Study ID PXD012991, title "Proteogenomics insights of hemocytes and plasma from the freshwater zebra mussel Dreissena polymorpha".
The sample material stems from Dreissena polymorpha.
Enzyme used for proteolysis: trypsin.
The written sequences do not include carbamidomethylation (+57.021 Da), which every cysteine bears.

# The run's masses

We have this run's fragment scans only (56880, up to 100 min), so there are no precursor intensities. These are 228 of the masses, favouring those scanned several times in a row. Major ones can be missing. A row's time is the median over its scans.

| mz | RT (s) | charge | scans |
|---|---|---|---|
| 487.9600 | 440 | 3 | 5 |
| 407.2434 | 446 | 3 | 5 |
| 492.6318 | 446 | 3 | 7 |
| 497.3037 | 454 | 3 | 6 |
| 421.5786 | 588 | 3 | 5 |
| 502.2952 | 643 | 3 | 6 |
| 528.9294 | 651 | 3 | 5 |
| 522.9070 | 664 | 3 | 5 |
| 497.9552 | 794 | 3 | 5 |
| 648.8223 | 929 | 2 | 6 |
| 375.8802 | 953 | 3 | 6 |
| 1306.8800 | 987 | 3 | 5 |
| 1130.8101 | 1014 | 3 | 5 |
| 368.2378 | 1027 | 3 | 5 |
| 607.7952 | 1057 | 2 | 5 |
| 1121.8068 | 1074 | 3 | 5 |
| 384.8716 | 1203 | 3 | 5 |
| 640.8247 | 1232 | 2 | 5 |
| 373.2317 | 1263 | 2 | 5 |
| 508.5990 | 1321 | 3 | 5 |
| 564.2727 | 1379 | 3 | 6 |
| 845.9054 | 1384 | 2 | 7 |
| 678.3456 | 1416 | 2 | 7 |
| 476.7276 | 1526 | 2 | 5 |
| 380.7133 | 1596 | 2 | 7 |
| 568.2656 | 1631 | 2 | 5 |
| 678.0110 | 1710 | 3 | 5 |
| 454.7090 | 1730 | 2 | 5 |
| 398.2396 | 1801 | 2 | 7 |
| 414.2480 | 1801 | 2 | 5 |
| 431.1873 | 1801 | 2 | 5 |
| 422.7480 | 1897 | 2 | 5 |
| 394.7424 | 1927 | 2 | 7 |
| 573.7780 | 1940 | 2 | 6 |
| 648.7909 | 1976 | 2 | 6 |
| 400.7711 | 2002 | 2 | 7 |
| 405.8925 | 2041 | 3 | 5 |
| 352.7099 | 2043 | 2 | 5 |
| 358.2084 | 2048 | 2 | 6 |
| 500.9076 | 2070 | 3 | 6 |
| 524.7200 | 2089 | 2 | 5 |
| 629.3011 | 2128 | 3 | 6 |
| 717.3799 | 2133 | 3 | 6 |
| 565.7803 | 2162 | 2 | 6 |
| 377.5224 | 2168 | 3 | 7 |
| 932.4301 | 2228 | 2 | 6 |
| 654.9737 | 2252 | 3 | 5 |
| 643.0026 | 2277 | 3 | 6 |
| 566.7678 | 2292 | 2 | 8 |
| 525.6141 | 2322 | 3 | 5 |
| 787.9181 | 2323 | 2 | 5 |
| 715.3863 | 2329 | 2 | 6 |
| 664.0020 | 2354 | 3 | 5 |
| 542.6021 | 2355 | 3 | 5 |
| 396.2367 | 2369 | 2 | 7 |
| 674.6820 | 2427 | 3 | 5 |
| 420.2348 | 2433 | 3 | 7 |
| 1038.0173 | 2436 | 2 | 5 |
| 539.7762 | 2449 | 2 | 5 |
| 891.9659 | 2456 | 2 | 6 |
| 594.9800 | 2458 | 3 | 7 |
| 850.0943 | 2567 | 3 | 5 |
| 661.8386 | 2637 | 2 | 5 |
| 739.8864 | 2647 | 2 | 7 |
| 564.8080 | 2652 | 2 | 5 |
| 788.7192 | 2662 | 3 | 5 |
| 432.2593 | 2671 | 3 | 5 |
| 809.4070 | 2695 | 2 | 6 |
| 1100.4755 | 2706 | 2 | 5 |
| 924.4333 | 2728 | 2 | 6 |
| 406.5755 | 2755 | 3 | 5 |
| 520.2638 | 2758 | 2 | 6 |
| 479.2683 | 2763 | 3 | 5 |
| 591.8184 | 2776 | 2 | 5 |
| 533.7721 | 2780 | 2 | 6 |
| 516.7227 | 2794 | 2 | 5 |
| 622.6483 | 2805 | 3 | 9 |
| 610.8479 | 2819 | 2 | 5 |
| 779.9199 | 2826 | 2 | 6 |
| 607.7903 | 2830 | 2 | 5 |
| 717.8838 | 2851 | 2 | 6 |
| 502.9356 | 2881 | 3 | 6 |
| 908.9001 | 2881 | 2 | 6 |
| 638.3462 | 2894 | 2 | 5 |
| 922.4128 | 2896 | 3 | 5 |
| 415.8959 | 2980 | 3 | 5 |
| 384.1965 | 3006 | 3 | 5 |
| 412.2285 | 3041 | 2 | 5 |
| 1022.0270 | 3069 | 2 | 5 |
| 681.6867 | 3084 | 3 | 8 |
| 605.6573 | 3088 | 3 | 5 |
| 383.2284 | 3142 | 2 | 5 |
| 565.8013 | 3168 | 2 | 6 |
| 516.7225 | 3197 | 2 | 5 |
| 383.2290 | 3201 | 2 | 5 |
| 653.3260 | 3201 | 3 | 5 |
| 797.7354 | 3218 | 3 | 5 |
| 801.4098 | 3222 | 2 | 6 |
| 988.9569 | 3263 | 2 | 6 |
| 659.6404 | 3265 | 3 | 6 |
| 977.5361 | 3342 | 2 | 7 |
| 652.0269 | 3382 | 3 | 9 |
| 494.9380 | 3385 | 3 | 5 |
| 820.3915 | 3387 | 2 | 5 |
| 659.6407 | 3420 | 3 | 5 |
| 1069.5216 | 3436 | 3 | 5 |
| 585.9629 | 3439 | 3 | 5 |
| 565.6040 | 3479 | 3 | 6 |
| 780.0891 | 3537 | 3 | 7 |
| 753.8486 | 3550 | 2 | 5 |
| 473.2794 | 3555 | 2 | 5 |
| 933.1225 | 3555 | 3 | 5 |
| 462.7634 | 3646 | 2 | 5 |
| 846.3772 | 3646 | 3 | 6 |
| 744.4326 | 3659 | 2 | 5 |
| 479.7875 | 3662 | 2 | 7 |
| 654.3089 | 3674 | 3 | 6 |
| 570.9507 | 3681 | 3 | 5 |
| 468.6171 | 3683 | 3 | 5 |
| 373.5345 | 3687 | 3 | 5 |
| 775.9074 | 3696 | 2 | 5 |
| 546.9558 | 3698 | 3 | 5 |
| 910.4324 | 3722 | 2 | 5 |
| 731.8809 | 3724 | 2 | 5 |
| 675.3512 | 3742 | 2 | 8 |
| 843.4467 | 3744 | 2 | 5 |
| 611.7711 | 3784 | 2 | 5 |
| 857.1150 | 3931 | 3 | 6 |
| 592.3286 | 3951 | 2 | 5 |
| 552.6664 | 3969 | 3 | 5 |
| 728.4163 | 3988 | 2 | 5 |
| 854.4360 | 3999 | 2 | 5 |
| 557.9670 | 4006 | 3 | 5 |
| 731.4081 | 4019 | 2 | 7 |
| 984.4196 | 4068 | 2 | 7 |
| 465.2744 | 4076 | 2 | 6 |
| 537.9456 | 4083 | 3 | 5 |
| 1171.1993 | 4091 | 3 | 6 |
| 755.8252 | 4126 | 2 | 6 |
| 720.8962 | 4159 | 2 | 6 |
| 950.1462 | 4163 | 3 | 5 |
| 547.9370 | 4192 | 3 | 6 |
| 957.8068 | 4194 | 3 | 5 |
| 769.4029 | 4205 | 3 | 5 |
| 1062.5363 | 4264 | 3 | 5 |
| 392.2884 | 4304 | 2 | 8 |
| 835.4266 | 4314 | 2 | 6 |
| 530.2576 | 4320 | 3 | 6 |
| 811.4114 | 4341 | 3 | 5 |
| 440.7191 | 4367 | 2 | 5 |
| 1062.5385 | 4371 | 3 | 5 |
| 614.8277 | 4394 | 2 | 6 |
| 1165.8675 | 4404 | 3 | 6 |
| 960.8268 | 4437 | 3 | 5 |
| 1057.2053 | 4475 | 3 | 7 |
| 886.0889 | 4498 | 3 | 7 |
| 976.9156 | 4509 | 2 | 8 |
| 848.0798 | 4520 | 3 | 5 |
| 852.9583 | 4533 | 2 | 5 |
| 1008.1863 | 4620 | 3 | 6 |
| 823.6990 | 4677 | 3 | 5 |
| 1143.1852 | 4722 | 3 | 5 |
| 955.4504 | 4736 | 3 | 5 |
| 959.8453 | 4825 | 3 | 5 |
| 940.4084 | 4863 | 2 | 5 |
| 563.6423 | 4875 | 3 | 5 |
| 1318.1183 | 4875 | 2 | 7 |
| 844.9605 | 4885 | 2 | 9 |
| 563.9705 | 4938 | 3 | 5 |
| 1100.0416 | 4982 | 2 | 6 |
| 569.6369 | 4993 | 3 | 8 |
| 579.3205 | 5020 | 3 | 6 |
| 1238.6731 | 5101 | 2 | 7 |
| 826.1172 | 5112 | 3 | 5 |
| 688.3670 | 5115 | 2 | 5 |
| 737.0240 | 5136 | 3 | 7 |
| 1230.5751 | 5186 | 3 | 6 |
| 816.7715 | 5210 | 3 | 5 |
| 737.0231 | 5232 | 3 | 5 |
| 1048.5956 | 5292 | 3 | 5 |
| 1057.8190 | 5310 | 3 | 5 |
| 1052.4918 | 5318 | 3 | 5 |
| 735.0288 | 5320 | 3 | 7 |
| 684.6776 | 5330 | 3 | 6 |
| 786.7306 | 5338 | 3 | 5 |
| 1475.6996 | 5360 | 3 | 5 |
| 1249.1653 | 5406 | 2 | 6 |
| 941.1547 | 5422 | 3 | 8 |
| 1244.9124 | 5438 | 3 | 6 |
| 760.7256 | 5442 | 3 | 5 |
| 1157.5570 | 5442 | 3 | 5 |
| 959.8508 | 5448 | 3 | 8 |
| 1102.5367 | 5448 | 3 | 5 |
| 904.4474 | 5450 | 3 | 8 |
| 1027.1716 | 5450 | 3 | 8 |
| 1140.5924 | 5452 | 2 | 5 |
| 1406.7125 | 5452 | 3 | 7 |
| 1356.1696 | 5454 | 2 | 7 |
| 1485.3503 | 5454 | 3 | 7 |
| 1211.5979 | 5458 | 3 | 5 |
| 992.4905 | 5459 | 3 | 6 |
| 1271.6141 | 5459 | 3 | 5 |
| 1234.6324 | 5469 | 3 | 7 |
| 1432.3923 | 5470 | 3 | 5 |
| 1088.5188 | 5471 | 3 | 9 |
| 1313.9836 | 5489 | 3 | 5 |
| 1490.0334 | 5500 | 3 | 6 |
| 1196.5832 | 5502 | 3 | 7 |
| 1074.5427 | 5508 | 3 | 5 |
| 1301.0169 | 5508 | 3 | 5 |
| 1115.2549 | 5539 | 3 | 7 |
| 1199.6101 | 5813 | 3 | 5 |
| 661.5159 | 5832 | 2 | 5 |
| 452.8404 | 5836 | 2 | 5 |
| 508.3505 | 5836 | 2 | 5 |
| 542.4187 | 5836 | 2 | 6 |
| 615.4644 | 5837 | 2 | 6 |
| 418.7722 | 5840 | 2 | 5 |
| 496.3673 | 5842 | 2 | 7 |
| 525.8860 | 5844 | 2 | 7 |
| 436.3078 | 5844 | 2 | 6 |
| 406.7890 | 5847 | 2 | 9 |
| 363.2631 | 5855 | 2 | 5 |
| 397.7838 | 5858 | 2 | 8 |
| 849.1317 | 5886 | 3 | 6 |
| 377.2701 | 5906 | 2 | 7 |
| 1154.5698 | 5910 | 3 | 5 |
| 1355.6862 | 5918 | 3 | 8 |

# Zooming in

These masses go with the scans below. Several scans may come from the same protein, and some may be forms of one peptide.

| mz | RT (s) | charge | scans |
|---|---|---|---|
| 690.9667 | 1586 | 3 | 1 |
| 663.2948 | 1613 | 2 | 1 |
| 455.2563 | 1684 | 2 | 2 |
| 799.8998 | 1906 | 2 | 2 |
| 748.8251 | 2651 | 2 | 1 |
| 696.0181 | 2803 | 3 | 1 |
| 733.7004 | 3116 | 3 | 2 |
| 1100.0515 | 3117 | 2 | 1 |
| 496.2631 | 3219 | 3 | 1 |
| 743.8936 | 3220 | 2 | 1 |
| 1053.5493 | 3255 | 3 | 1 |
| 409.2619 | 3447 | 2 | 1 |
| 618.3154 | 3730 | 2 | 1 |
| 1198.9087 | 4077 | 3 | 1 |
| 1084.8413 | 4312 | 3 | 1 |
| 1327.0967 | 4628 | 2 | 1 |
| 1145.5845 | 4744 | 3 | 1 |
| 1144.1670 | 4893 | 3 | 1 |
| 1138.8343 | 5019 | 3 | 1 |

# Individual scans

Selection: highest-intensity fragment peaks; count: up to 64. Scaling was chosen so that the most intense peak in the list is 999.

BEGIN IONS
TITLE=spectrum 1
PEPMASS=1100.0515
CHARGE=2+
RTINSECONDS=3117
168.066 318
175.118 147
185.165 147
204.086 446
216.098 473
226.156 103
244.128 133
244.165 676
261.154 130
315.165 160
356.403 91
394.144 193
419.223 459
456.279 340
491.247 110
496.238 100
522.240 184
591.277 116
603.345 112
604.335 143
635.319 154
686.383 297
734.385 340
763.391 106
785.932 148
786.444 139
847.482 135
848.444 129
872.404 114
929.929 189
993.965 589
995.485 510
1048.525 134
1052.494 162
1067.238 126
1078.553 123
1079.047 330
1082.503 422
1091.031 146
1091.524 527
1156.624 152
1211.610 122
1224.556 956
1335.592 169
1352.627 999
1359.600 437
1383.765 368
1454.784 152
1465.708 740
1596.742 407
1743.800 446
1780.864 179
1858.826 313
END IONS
First choice: VIKDFMIQGGDFTRGDGTGGK
ID confidence: almost certain, 99%
Annotation: 1352.627 -> y_14, 1224.556 -> y_13, 1465.708 -> y_15, 993.965 -> y_19²⁺, 1091.524 -> prec-NH3²⁺, 995.485 -> y_10, 216.098 -> int(GTG), 419.223 -> y_5, 1743.800 -> y_17, 1596.742 -> y_16, 456.279 -> b_4, 734.385 -> b_6, 1858.826 -> y_18, 394.144 -> int(DFM), 929.929 -> y_18²⁺, 1780.864 -> b_16, 1335.592 -> y_14-NH3, 185.165 -> a_2, 1091.031 -> prec-H2O²⁺, 847.482 -> b_7, 244.128 -> y_3-NH3, 261.154 -> y_3, 591.277 -> y_7, 872.404 -> y_17²⁺, 603.345 -> b_5

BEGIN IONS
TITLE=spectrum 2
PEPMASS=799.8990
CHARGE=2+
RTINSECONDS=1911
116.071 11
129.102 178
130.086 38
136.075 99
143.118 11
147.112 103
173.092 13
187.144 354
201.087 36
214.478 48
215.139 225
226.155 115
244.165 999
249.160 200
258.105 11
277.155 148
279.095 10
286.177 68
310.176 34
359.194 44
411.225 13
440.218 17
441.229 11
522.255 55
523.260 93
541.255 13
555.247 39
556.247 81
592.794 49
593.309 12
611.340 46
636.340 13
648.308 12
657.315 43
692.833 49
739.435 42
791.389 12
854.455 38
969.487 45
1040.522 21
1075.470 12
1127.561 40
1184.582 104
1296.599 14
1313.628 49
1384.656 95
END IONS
First choice: TLAEGSADDKSLTYK
ID confidence: almost certain, 99%
Annotation: 187.144 -> a_2, 215.139 -> b_2, 129.102 -> y_1-H2O, 1184.582 -> y_11, 147.112 -> y_1, 136.075 -> immonium Y, 1384.656 -> y_13, 286.177 -> b_3, 592.794 -> y_11²⁺, 692.833 -> y_13²⁺, 1313.628 -> y_12, 611.340 -> y_5, 969.487 -> y_8, 657.315 -> y_12²⁺, 739.435 -> y_6, 1127.561 -> y_10, 130.086 -> y_1-NH3, 854.455 -> y_7, 201.087 -> int(AE), 310.176 -> y_2, 1040.522 -> y_9, 1296.599 -> y_12-NH3, 411.225 -> y_3, 541.255 -> b_6-H2O, 173.092 -> int(AE-CO), 648.308 -> y_12-H2O²⁺, 791.389 -> prec-NH3²⁺

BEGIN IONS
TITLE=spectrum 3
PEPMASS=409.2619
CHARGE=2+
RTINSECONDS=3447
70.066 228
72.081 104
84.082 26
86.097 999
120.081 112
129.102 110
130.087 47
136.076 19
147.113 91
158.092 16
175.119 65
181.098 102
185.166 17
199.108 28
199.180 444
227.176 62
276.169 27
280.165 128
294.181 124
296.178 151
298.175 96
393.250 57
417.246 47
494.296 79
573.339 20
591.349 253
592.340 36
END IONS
First choice: LLPTVFK
ID confidence: about even, 45%
Could also be: LIPTVFK, about even, 45%
Annotation (top candidate): 86.097 -> immonium L/I, 199.180 -> a_2, 591.349 -> y_5, 70.066 -> immonium P, 296.178 -> y_5²⁺, 280.165 -> int(PTV-H2O), 294.181 -> y_2, 120.081 -> immonium F, 129.102 -> y_1-H2O, 72.081 -> immonium V, 181.098 -> int(PT-H2O), 298.175 -> int(PTV), 147.113 -> y_1, 494.296 -> y_4, 227.176 -> b_2, 393.250 -> y_3, 130.087 -> y_1-NH3, 199.108 -> int(PT), 276.169 -> y_2-H2O, 84.082 -> immonium K-NH3, 573.339 -> y_5-H2O

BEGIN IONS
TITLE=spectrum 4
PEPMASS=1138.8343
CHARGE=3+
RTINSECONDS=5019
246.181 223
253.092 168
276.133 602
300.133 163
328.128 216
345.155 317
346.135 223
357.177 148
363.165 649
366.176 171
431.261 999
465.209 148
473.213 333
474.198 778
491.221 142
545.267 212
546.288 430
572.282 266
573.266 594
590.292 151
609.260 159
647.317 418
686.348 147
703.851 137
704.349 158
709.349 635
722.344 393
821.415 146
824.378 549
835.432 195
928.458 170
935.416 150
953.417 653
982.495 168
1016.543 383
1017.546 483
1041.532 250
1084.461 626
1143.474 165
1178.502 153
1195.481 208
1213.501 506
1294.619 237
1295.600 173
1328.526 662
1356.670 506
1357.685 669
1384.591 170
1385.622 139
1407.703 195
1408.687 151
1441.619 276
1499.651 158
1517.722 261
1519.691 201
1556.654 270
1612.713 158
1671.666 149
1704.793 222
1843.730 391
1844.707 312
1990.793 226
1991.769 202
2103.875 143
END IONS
First choice: QSFQVIENLHDLFGDDDLDEMEDYDGQVK
ID confidence: almost certain, 99%
Annotation: 431.261 -> y_4, 474.198 -> b_4-NH3, 1328.526 -> y_11, 953.417 -> y_8, 363.165 -> b_3, 709.349 -> y_6, 1084.461 -> y_9, 276.133 -> int(FQ), 573.266 -> b_5-NH3, 824.378 -> y_7, 1213.501 -> y_10, 546.288 -> y_5, 647.317 -> b_11-H2O²⁺, 1843.730 -> y_16, 473.213 -> b_4-H2O, 345.155 -> b_3-H2O, 1441.619 -> y_12, 1556.654 -> y_13, 572.282 -> b_5-H2O, 1041.532 -> b_9-H2O, 1294.619 -> b_11-NH3, 1990.793 -> y_17, 246.181 -> y_2, 346.135 -> b_3-NH3, 1195.481 -> y_10-H2O, 1407.703 -> b_12-NH3, 366.176 -> int(LHD), 928.458 -> b_8-H2O, 253.092 -> int(HD), 704.349 -> b_12-NH3²⁺, 590.292 -> b_5, 935.416 -> y_8-H2O, 1671.666 -> y_14, 357.177 -> int(IEN), 686.348 -> b_6-NH3, 2103.875 -> y_18, 491.221 -> b_4, 703.851 -> b_12-H2O²⁺

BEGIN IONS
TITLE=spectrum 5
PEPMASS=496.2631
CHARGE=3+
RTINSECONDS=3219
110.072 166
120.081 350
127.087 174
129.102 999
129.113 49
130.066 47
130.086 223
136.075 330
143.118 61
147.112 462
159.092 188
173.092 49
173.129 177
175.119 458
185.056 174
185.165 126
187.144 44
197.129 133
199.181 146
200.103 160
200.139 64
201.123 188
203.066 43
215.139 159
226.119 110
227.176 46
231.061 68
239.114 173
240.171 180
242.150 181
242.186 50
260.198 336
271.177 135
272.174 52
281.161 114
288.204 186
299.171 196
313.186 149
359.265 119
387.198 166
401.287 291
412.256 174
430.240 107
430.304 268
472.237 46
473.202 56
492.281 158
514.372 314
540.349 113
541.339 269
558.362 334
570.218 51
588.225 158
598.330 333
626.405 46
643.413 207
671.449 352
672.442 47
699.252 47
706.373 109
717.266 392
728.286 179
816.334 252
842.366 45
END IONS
First choice: DDNKDEVIQAVIK
ID confidence: almost certain, 99%
Annotation: 129.102 -> y_1-H2O, 147.112 -> y_1, 717.266 -> b_6, 671.449 -> y_6, 260.198 -> y_2, 558.362 -> y_5, 541.339 -> y_5-NH3, 430.304 -> y_4, 816.334 -> b_7, 130.086 -> y_1-NH3, 299.171 -> int(QAV), 412.256 -> int(VIQA), 588.225 -> b_5, 313.186 -> int(IQA), 359.265 -> y_3, 231.061 -> b_2, 473.202 -> b_4, 570.218 -> b_5-H2O, 242.186 -> y_2-H2O, 699.252 -> b_6-H2O, 472.237 -> int(KDEV), 203.066 -> a_2

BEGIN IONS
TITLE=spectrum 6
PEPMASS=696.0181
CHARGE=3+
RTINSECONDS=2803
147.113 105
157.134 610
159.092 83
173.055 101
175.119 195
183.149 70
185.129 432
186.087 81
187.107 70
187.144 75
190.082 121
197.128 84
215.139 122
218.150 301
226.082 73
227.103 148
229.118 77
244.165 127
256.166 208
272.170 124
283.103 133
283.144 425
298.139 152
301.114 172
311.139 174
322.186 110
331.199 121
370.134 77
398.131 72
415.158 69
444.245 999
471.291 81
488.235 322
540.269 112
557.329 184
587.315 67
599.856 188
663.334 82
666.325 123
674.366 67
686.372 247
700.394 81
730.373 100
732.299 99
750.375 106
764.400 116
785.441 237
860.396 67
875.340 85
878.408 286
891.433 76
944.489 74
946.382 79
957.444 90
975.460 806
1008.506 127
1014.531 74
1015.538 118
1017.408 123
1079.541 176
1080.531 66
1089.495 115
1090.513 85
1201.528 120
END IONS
First choice: ALAASDKENGEDVVEIPEAK as its M+1 isotope
ID confidence: highly likely, 90%
Annotation: 444.245 -> y_4, 157.134 -> a_2, 185.129 -> b_2, 218.150 -> y_2, 686.372 -> y_6, 785.441 -> y_7, 256.166 -> b_3, 557.329 -> y_5, 301.114 -> int(ENG), 298.139 -> int(PEA), 283.103 -> int(ENG-H2O), 1201.528 -> b_12, 147.113 -> y_1

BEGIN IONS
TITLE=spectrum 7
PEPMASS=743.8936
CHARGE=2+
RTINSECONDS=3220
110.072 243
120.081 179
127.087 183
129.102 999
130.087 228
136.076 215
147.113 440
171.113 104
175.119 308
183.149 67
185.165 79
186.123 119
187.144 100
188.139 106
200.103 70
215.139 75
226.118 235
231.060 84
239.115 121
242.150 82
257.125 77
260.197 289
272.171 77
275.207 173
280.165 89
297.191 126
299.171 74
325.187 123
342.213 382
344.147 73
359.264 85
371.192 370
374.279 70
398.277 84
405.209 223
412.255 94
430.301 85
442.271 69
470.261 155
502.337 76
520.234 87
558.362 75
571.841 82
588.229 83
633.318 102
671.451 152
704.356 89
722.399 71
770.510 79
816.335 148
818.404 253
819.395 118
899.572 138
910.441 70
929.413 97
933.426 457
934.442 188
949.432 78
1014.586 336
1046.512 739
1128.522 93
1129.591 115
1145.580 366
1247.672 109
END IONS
Same neutral mass as scan 5, at another charge and at about the same time. Recurring here: that scan's b_5, b_7, y_1, y_2, y_3, y_4, y_5 and y_6.
First choice: DDNKDEVIQAVIK
ID confidence: almost certain, 99%
Annotation: 129.102 -> y_1-H2O, 147.113 -> y_1, 1014.586 -> y_9, 260.197 -> y_2, 130.087 -> y_1-NH3, 470.261 -> int(EVIQ), 671.451 -> y_6, 816.335 -> b_7, 899.572 -> y_8, 929.413 -> b_8, 412.255 -> int(VIQA), 1128.522 -> b_10, 520.234 -> b_9-H2O²⁺, 430.301 -> y_4, 359.264 -> y_3, 231.060 -> b_2, 588.229 -> b_5, 571.841 -> y_10²⁺, 770.510 -> y_7, 558.362 -> y_5, 299.171 -> int(QAV), 344.147 -> int(DEV)

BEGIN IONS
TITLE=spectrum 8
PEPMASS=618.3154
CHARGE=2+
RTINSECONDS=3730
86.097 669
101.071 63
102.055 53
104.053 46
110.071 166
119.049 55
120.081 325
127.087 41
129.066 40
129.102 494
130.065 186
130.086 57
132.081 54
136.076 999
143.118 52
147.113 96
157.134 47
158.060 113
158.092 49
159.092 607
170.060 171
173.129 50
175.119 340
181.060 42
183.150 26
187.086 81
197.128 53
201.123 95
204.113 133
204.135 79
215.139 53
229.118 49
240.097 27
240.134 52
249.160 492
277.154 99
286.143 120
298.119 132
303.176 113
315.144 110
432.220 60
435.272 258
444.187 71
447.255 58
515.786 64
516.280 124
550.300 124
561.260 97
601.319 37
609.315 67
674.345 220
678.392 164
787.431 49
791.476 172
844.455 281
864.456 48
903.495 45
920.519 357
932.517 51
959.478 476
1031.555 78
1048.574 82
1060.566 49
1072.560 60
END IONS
First choice: YLDGLLEEQR
ID confidence: almost certain, 99%
Annotation: 136.076 -> immonium Y, 86.097 -> immonium L/I, 249.160 -> a_2, 959.478 -> y_8, 175.119 -> y_1, 844.455 -> y_7, 674.345 -> y_5, 303.176 -> y_2, 277.154 -> b_2, 561.260 -> y_4, 201.123 -> int(LD-CO), 609.315 -> prec-H2O²⁺, 101.071 -> immonium Q, 432.220 -> y_3, 1072.560 -> y_9, 102.055 -> immonium E, 787.431 -> y_6, 229.118 -> int(LD), 158.092 -> y_1-NH3

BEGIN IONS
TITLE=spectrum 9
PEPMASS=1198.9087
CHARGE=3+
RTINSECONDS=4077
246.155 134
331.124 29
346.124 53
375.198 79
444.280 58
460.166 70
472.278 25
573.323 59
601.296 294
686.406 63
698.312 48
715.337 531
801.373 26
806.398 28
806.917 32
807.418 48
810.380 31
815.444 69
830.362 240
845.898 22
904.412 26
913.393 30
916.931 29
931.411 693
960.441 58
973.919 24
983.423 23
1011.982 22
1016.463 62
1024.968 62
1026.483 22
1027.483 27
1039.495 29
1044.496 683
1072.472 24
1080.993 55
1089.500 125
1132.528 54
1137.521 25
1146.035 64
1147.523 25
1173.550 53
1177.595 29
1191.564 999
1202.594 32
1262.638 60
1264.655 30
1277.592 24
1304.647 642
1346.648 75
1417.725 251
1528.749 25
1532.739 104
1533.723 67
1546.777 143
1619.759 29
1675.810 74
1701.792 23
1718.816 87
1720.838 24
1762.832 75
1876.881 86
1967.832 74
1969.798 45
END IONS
First choice: TIKTEIEKNCEADSVNSEEILFLTDNPEEAR
ID confidence: almost certain, 99%
Annotation: 1191.564 -> y_10, 931.411 -> y_8, 1044.496 -> y_9, 1304.647 -> y_11, 715.337 -> y_6, 601.296 -> y_5, 830.362 -> y_7, 1546.777 -> y_13, 246.155 -> y_2, 1089.500 -> b_19²⁺, 1532.739 -> b_13, 1718.816 -> b_15, 1876.881 -> y_16, 375.198 -> y_3, 1762.832 -> y_15, 1346.648 -> b_11, 1675.810 -> y_14, 460.166 -> int(NSEE), 815.444 -> b_7, 1146.035 -> b_20²⁺, 686.406 -> b_6, 1024.968 -> b_18²⁺, 1016.463 -> b_18-NH3²⁺, 573.323 -> b_5, 960.441 -> b_17²⁺, 444.280 -> b_4, 1080.993 -> b_19-NH3²⁺, 346.124 -> int(SEE), 1173.550 -> y_10-H2O, 698.312 -> y_6-NH3, 1202.594 -> b_21²⁺, 810.380 -> b_14²⁺, 913.393 -> y_8-H2O, 331.124 -> int(NSE), 916.931 -> b_16²⁺, 1619.759 -> b_14, 1027.483 -> y_9-NH3, 801.373 -> b_14-H2O²⁺, 1528.749 -> y_13-H2O, 472.278 -> b_8²⁺, 1137.521 -> b_20-NH3²⁺, 1701.792 -> b_15-NH3, 1026.483 -> y_9-H2O

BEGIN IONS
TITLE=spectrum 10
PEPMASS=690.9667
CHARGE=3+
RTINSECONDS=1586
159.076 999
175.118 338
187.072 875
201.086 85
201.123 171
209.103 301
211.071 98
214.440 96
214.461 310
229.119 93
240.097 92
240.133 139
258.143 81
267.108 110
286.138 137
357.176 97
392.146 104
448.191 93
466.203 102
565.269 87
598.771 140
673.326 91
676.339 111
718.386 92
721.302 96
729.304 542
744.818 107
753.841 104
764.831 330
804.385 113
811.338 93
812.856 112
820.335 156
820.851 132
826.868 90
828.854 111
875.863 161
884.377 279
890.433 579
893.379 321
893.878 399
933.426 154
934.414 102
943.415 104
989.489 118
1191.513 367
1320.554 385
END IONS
First choice: DAVEQAHEEEEEREKQD
ID confidence: almost certain, 99%
Annotation: 159.076 -> a_2, 187.072 -> b_2, 729.304 -> y_11²⁺, 893.878 -> y_14²⁺ isotope, 1320.554 -> y_10, 1191.513 -> y_9, 764.831 -> y_12²⁺, 893.379 -> y_14²⁺, 209.103 -> int(AH), 884.377 -> y_14-H2O²⁺, 201.123 -> int(VE-CO), 820.335 -> y_13-NH3²⁺, 933.426 -> y_7, 286.138 -> b_3, 804.385 -> y_6, 828.854 -> y_13²⁺, 267.108 -> int(HE), 466.203 -> int(EQAH), 357.176 -> int(VEQ), 229.119 -> int(VE), 258.143 -> a_3

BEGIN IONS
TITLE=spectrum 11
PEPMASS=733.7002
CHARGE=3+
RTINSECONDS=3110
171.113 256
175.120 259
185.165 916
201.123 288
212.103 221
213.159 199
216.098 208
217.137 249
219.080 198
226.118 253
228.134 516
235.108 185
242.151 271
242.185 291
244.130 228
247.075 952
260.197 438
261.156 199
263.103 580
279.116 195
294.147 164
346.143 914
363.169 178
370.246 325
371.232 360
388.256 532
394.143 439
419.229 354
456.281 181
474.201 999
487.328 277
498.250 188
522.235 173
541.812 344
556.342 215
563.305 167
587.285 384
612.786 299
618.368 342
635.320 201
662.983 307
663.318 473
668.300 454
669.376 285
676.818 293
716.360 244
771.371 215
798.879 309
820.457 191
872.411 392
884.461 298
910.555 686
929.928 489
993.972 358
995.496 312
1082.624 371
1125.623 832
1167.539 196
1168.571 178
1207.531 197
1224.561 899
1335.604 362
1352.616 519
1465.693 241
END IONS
The same neutral mass as scan 1, at another charge and at about the same time. Recurring here: scan 1's y_5, y_10, y_13, y_14, y_15, y_17²⁺, y_18²⁺ and y_19²⁺.
First choice: VIKDFMIQGGDFTRGDGTGGK
ID confidence: almost certain, 99%
Annotation: 185.165 -> a_2, 1224.561 -> y_13, 1352.616 -> y_14, 929.928 -> y_18²⁺, 663.318 -> y_19³⁺ isotope, 668.300 -> y_14-NH3²⁺, 394.143 -> int(DFM), 872.411 -> y_17²⁺, 1335.604 -> y_14-NH3, 993.972 -> y_19²⁺, 419.229 -> y_5, 995.496 -> y_10, 798.879 -> y_16²⁺, 662.983 -> y_19³⁺, 612.786 -> y_13²⁺, 676.818 -> y_14²⁺, 1465.693 -> y_15, 244.130 -> y_3-NH3, 216.098 -> int(GTG), 213.159 -> b_2, 261.156 -> y_3, 1207.531 -> y_13-NH3, 1167.539 -> y_12, 498.250 -> y_10²⁺, 456.281 -> b_4, 522.235 -> int(KDFM)

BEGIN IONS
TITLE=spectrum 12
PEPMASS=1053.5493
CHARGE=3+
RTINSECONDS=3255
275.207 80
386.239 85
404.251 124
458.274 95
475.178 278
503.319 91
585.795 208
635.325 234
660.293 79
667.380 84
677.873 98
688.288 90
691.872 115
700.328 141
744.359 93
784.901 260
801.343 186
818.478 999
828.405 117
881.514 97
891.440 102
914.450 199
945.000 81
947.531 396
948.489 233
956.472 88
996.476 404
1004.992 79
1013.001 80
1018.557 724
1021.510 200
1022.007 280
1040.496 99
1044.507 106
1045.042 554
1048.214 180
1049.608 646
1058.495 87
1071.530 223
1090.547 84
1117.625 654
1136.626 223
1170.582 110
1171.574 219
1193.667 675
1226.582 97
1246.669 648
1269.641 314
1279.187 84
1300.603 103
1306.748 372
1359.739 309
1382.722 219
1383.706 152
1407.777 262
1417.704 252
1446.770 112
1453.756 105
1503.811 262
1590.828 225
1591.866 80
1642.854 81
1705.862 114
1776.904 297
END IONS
First choice: TGSNDKPQKDVVIADSGSLEVAEPFAVEKK
ID confidence: almost certain, 99%
Annotation: 818.478 -> y_7, 1018.557 -> y_9, 1117.625 -> y_10, 1246.669 -> y_11, 947.531 -> y_8, 1269.641 -> b_12, 1359.739 -> y_12, 1776.904 -> y_17, 1022.007 -> b_20²⁺ isotope, 475.178 -> b_5, 1503.811 -> y_14, 784.901 -> b_15²⁺, 635.325 -> b_12²⁺, 948.489 -> b_19-NH3²⁺, 1590.828 -> y_15, 1382.722 -> b_13, 585.795 -> b_11²⁺, 1021.510 -> b_20²⁺, 700.328 -> b_7, 404.251 -> y_3, 828.405 -> b_16²⁺, 691.872 -> b_13²⁺, 1705.862 -> y_16, 1446.770 -> y_13, 1170.582 -> b_11, 1453.756 -> b_14, 891.440 -> b_18-H2O²⁺, 503.319 -> y_4, 956.472 -> b_9, 386.239 -> y_3-H2O, 667.380 -> int(PQKDVV), 1013.001 -> b_20-NH3²⁺, 275.207 -> y_2

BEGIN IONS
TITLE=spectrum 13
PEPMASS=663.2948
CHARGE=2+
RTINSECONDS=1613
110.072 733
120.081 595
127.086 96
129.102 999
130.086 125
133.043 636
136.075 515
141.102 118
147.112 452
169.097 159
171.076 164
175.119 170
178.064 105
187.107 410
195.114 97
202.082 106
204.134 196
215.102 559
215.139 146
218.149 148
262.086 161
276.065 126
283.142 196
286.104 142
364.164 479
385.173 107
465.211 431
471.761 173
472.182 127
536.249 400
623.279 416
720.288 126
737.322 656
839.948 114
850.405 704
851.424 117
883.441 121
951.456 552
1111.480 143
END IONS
First choice: VDCTLNSATCGK
ID confidence: almost certain, 99%
Annotation: 129.102 -> y_1-H2O, 850.405 -> y_8, 737.322 -> y_7, 133.043 -> immonium C(cam), 215.102 -> b_2, 951.456 -> y_9, 364.164 -> y_3, 147.112 -> y_1, 465.211 -> y_4, 623.279 -> y_6, 187.107 -> a_2, 536.249 -> y_5, 204.134 -> y_2, 262.086 -> int(CT), 215.139 -> int(TL), 1111.480 -> y_10, 276.065 -> int(DC), 130.086 -> y_1-NH3, 202.082 -> int(NS)

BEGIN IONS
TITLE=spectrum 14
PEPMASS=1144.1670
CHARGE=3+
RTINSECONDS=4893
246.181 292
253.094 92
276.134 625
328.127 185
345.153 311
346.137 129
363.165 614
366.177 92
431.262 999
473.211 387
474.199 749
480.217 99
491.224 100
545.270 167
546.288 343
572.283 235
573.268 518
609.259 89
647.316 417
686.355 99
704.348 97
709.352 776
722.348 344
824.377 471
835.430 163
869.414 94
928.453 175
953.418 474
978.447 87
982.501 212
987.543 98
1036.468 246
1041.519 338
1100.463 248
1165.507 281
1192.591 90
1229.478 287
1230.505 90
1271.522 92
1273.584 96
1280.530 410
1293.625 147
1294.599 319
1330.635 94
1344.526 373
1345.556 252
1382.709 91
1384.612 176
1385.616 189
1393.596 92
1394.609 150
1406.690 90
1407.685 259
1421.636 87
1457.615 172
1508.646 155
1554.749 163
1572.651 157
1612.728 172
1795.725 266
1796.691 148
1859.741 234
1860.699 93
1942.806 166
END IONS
Against scan 4, the neutral mass is about 16.00 Da heavier. Recurring here: scan 4's b_3, b_4, y_2, y_4, y_5, y_6, y_7 and y_8. Shifted by that mass: scan 4's y_9 to 1100.463, y_11 to 1344.526, y_12 to 1457.615, y_13 to 1572.651.
First choice: QSFQVIENLHDLFGDDDLDEM(ox)EDYDGQVK
ID confidence: almost certain, 99%
Annotation: 431.262 -> y_4, 709.352 -> y_6, 474.199 -> b_4-NH3, 276.134 -> int(FQ), 363.165 -> b_3, 573.268 -> b_5-NH3, 953.418 -> y_8, 824.377 -> y_7, 647.316 -> b_11-H2O²⁺, 1280.530 -> y_11-CH4SO, 473.211 -> b_4-H2O, 1344.526 -> y_11, 546.288 -> y_5, 1294.599 -> b_11-NH3, 345.153 -> b_3-H2O, 246.181 -> y_2, 1165.507 -> y_10-CH4SO, 1795.725 -> y_16-CH4SO, 1407.685 -> b_12-NH3, 1100.463 -> y_9, 572.283 -> b_5-H2O, 928.453 -> b_8-H2O, 1457.615 -> y_12, 1554.749 -> b_13-NH3, 1572.651 -> y_13, 1508.646 -> y_13-CH4SO, 1293.625 -> b_11-H2O, 346.137 -> b_3-NH3, 491.224 -> b_4, 686.355 -> b_6-NH3, 480.217 -> int(NLHD), 704.348 -> b_12-NH3²⁺, 366.177 -> int(LHD), 253.094 -> int(HD), 1406.690 -> b_12-H2O, 978.447 -> b_17-H2O²⁺

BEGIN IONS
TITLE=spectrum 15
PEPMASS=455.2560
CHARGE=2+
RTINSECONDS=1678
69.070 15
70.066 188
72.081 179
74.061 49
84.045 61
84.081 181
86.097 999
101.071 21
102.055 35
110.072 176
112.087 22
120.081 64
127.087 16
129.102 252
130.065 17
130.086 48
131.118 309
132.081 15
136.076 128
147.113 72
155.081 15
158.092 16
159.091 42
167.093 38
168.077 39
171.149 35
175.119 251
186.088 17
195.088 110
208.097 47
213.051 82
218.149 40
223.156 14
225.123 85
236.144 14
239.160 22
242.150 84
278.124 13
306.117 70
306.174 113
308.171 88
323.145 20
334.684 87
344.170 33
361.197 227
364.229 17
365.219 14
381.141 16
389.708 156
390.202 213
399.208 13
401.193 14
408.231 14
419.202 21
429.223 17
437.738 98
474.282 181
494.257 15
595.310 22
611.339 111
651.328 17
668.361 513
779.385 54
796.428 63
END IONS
First choice: LQGHIWR
ID confidence: almost certain, 99%
Annotation: 86.097 -> immonium L/I, 668.361 -> y_5, 175.119 -> y_1, 361.197 -> y_2, 390.202 -> y_6-NH3²⁺, 474.282 -> y_3, 110.072 -> immonium H, 306.174 -> y_4²⁺, 611.339 -> y_4, 195.088 -> int(GH), 308.171 -> int(GHI), 334.684 -> y_5²⁺, 225.123 -> b_2-NH3, 242.150 -> b_2, 84.045 -> immonium Q-NH3, 159.091 -> immonium W, 167.093 -> int(GH-CO), 344.170 -> y_2-NH3, 112.087 -> immonium R-NH3, 101.071 -> immonium Q, 419.202 -> b_4-NH3, 323.145 -> int(QGH), 186.088 -> int(QG), 158.092 -> y_1-NH3

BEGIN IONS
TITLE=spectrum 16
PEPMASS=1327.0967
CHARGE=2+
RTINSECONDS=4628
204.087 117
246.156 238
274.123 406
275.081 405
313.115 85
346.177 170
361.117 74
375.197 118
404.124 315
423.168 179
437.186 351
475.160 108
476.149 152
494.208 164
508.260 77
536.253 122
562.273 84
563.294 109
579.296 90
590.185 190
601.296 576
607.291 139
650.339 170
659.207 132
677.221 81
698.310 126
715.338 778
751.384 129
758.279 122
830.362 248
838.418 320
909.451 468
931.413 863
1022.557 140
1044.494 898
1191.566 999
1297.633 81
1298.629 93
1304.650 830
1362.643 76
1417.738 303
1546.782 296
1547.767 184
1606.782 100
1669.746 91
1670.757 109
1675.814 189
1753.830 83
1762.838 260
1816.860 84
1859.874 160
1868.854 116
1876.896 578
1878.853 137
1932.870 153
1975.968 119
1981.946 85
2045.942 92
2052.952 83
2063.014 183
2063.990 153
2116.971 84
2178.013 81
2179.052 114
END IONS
First choice: NCEADSVNSEEILFLTDNPEEAR as its M+1 isotope
ID confidence: almost certain, 99%
Annotation: 1191.566 -> y_10, 1044.494 -> y_9, 931.413 -> y_8, 1304.650 -> y_11, 715.338 -> y_6, 1876.896 -> y_16, 601.296 -> y_5, 275.081 -> b_2, 838.418 -> y_14²⁺, 404.124 -> b_3, 1417.738 -> y_12, 1546.782 -> y_13, 1762.838 -> y_15, 830.362 -> y_7, 246.156 -> y_2, 590.185 -> b_5, 1675.814 -> y_14, 2063.014 -> y_18, 1859.874 -> y_16-NH3, 659.207 -> b_6-H2O, 698.310 -> y_6-NH3, 758.279 -> b_7-H2O, 1975.968 -> y_17, 375.197 -> y_3, 475.160 -> b_4, 2045.942 -> y_18-NH3, 2178.013 -> y_19, 677.221 -> b_6, 361.117 -> int(CEA)

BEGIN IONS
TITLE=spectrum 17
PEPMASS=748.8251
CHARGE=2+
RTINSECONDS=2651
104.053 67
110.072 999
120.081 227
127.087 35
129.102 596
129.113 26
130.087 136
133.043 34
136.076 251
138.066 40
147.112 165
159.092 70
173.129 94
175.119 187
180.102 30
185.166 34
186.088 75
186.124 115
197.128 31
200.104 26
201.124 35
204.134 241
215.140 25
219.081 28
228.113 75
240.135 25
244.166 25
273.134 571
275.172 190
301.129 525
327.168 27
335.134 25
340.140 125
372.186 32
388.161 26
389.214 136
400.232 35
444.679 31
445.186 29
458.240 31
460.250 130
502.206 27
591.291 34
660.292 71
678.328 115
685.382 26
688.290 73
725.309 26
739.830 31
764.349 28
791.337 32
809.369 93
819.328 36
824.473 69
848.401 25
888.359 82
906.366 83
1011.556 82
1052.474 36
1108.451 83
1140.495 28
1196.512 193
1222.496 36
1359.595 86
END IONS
First choice: HYGSGWMSMANAGK
ID confidence: almost certain, 99%
Annotation: 110.072 -> immonium H, 129.102 -> y_1-H2O, 273.134 -> a_2, 301.129 -> b_2, 136.076 -> immonium Y, 204.134 -> y_2, 1196.512 -> y_12, 275.172 -> y_3, 147.112 -> y_1, 130.087 -> y_1-NH3, 389.214 -> y_4, 460.250 -> y_5, 340.140 -> b_3-H2O, 186.124 -> y_2-H2O, 678.328 -> y_7, 809.369 -> y_8, 1359.595 -> y_13, 906.366 -> b_8, 1108.451 -> b_10, 888.359 -> b_8-H2O, 186.088 -> int(AN), 688.290 -> b_6, 660.292 -> a_6, 159.092 -> immonium W, 104.053 -> immonium M, 1222.496 -> b_11, 1052.474 -> y_10, 819.328 -> b_7, 591.291 -> y_6, 791.337 -> a_7, 372.186 -> y_4-NH3, 739.830 -> prec-H2O²⁺, 444.679 -> b_8-H2O²⁺, 445.186 -> b_4, 219.081 -> int(MS), 502.206 -> b_5, 388.161 -> int(GSGW)

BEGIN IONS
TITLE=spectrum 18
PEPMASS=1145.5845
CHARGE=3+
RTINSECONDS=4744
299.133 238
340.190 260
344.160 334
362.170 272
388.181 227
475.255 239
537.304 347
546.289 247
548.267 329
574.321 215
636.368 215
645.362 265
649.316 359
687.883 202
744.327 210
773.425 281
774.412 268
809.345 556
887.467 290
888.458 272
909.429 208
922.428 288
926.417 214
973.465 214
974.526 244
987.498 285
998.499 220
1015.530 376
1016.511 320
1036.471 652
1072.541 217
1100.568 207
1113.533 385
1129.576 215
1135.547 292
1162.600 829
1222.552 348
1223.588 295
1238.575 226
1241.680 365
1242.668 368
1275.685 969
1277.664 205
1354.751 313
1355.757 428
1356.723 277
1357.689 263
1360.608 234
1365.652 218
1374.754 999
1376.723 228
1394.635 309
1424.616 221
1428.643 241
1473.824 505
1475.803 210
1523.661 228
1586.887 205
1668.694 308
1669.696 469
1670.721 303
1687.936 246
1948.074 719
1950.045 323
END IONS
First choice: VALDFVEKPEILIAQVNCGDSVNLCTSQDAK as its M+1 isotope
ID confidence: more likely than not, 80%
Could also be: VALDFVEKPEILIAQVN(deam)CGDSVNLCTSQDAK, less likely, 5%
Annotation (top candidate): 1036.471 -> y_9, 809.345 -> y_7, 1669.696 -> y_15 isotope, 1355.757 -> b_12 isotope, 1241.680 -> b_11, 649.316 -> y_6, 1222.552 -> y_11, 548.267 -> y_5, 1354.751 -> b_12, 1394.635 -> y_13, 1668.694 -> y_15, 1135.547 -> y_10, 922.428 -> y_8, 362.170 -> int(DFV), 774.412 -> b_7, 645.362 -> b_6, 546.289 -> b_5, 475.255 -> int(LDFV)

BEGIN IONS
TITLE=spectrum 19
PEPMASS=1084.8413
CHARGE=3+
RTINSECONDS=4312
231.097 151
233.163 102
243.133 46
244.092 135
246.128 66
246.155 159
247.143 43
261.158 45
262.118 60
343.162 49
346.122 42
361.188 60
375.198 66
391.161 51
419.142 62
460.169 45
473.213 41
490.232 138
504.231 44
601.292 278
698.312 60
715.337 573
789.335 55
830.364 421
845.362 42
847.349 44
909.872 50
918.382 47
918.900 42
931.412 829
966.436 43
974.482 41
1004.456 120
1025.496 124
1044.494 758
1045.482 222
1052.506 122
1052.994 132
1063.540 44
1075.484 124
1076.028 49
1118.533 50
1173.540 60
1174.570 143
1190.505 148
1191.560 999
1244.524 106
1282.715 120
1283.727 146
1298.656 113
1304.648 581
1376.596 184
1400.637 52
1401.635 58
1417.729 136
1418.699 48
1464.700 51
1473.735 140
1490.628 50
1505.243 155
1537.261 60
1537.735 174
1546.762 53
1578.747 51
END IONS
Relative to scan 9, the neutral mass is about 342.20 Da lighter. The peaks in common include scan 9's y_5, y_6, y_7, y_8, y_9, y_10, y_11 and y_13. Moved by the same mass, divided by the ion's charge: scan 9's b_15 to 1376.596 (b_12 here), b_17²⁺ to 789.335 (b_14²⁺ here), b_19²⁺ to 918.382 (b_16²⁺ here).
First choice: TEIEKNCEADSVNSEEILFLTDNPEEAR
ID confidence: highly likely, 90%
Annotation: 1191.560 -> y_10, 931.412 -> y_8, 1044.494 -> y_9, 1304.648 -> y_11, 715.337 -> y_6, 830.364 -> y_7, 601.292 -> y_5, 1376.596 -> b_12, 246.155 -> y_2, 231.097 -> b_2, 1190.505 -> b_10, 1417.729 -> y_12, 1075.484 -> b_9, 233.163 -> int(LF-CO), 375.198 -> y_3, 1173.540 -> y_10-H2O, 698.312 -> y_6-NH3, 789.335 -> b_14²⁺, 1546.762 -> y_13, 1490.628 -> b_13, 909.872 -> b_16-NH3²⁺, 918.382 -> b_16²⁺, 243.133 -> int(EI), 261.158 -> int(LF), 460.169 -> int(NSEE), 346.122 -> int(SEE)

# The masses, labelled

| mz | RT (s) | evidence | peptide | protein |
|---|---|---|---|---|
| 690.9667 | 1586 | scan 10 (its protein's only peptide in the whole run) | DAVEQAHEEEEEREKQD | Uncharacterized protein (A0A9D4MTP1) (rests on one peptide) |
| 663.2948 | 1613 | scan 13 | VDCTLNSATCGK | Thioredoxin domain-containing protein (A0A9D4DIH0) |
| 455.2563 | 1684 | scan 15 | LQGHIWR | Enolase-phosphatase E1 (A0A9D4QWB2) |
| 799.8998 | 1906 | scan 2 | TLAEGSADDKSLTYK | Peptidyl-prolyl cis-trans isomerase (A0A9D4QN57) |
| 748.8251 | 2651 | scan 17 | HYGSGWMSMANAGK | Peptidyl-prolyl cis-trans isomerase (A0A9D4QN57) |
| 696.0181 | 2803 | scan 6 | ALAASDKENGEDVVEIPEAK as its M+1 isotope | Enolase-phosphatase E1 (A0A9D4QWB2) |
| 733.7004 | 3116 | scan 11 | VIKDFMIQGGDFTRGDGTGGK | Peptidyl-prolyl cis-trans isomerase (A0A9D4QN57) |
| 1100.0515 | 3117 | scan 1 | VIKDFMIQGGDFTRGDGTGGK | Peptidyl-prolyl cis-trans isomerase (A0A9D4QN57) |
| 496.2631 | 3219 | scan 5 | DDNKDEVIQAVIK | Enolase-phosphatase E1 (A0A9D4QWB2) |
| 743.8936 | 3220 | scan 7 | DDNKDEVIQAVIK | Enolase-phosphatase E1 (A0A9D4QWB2) |
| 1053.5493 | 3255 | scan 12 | TGSNDKPQKDVVIADSGSLEVAEPFAVEKK | Peptidyl-prolyl cis-trans isomerase (A0A9D4QN57) |
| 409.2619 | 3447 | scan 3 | LLPTVFK (I or L uncertain) | 5'-AMP-activated protein kinase subunit beta-1 (A0A9D4QW29) |
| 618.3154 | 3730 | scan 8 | YLDGLLEEQR | Thioredoxin domain-containing protein (A0A9D4DIH0) |
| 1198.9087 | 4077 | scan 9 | TIKTEIEKNCEADSVNSEEILFLTDNPEEAR | Enolase-phosphatase E1 (A0A9D4QWB2) |
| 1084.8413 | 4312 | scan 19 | TEIEKNCEADSVNSEEILFLTDNPEEAR | Enolase-phosphatase E1 (A0A9D4QWB2) |
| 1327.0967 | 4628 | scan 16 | NCEADSVNSEEILFLTDNPEEAR as its M+1 isotope | Enolase-phosphatase E1 (A0A9D4QWB2) |
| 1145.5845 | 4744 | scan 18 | VALDFVEKPEILIAQVNCGDSVNLCTSQDAK as its M+1 isotope (uncertain) | Thioredoxin domain-containing protein (A0A9D4DIH0) |
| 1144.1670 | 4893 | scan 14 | QSFQVIENLHDLFGDDDLDEM(ox)EDYDGQVK | Enolase-phosphatase E1 (A0A9D4QWB2) |
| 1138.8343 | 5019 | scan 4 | QSFQVIENLHDLFGDDDLDEMEDYDGQVK | Enolase-phosphatase E1 (A0A9D4QWB2) |

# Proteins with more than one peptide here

- Scans 1, 2, 11, 12 and 17: 4 peptides of Peptidyl-prolyl cis-trans isomerase (DPMN_109591, A0A9D4QN57). These scans cover residues 65-79, 86-106, 122-135 and 177-206 of its 210 residues.
- Scans 4, 5, 6, 7, 9, 14, 15, 16 and 19: 7 peptides of Enolase-phosphatase E1 (DPMN_088339, A0A9D4QWB2). These scans cover residues 71-103, 121-127, 203-233 and 263-291 of its 338 residues.
- Scans 8, 13 and 18: 3 peptides of Thioredoxin domain-containing protein (DPMN_183120, A0A9D4DIH0). These scans cover residues 212-223, 325-355 and 385-394 of its 399 residues.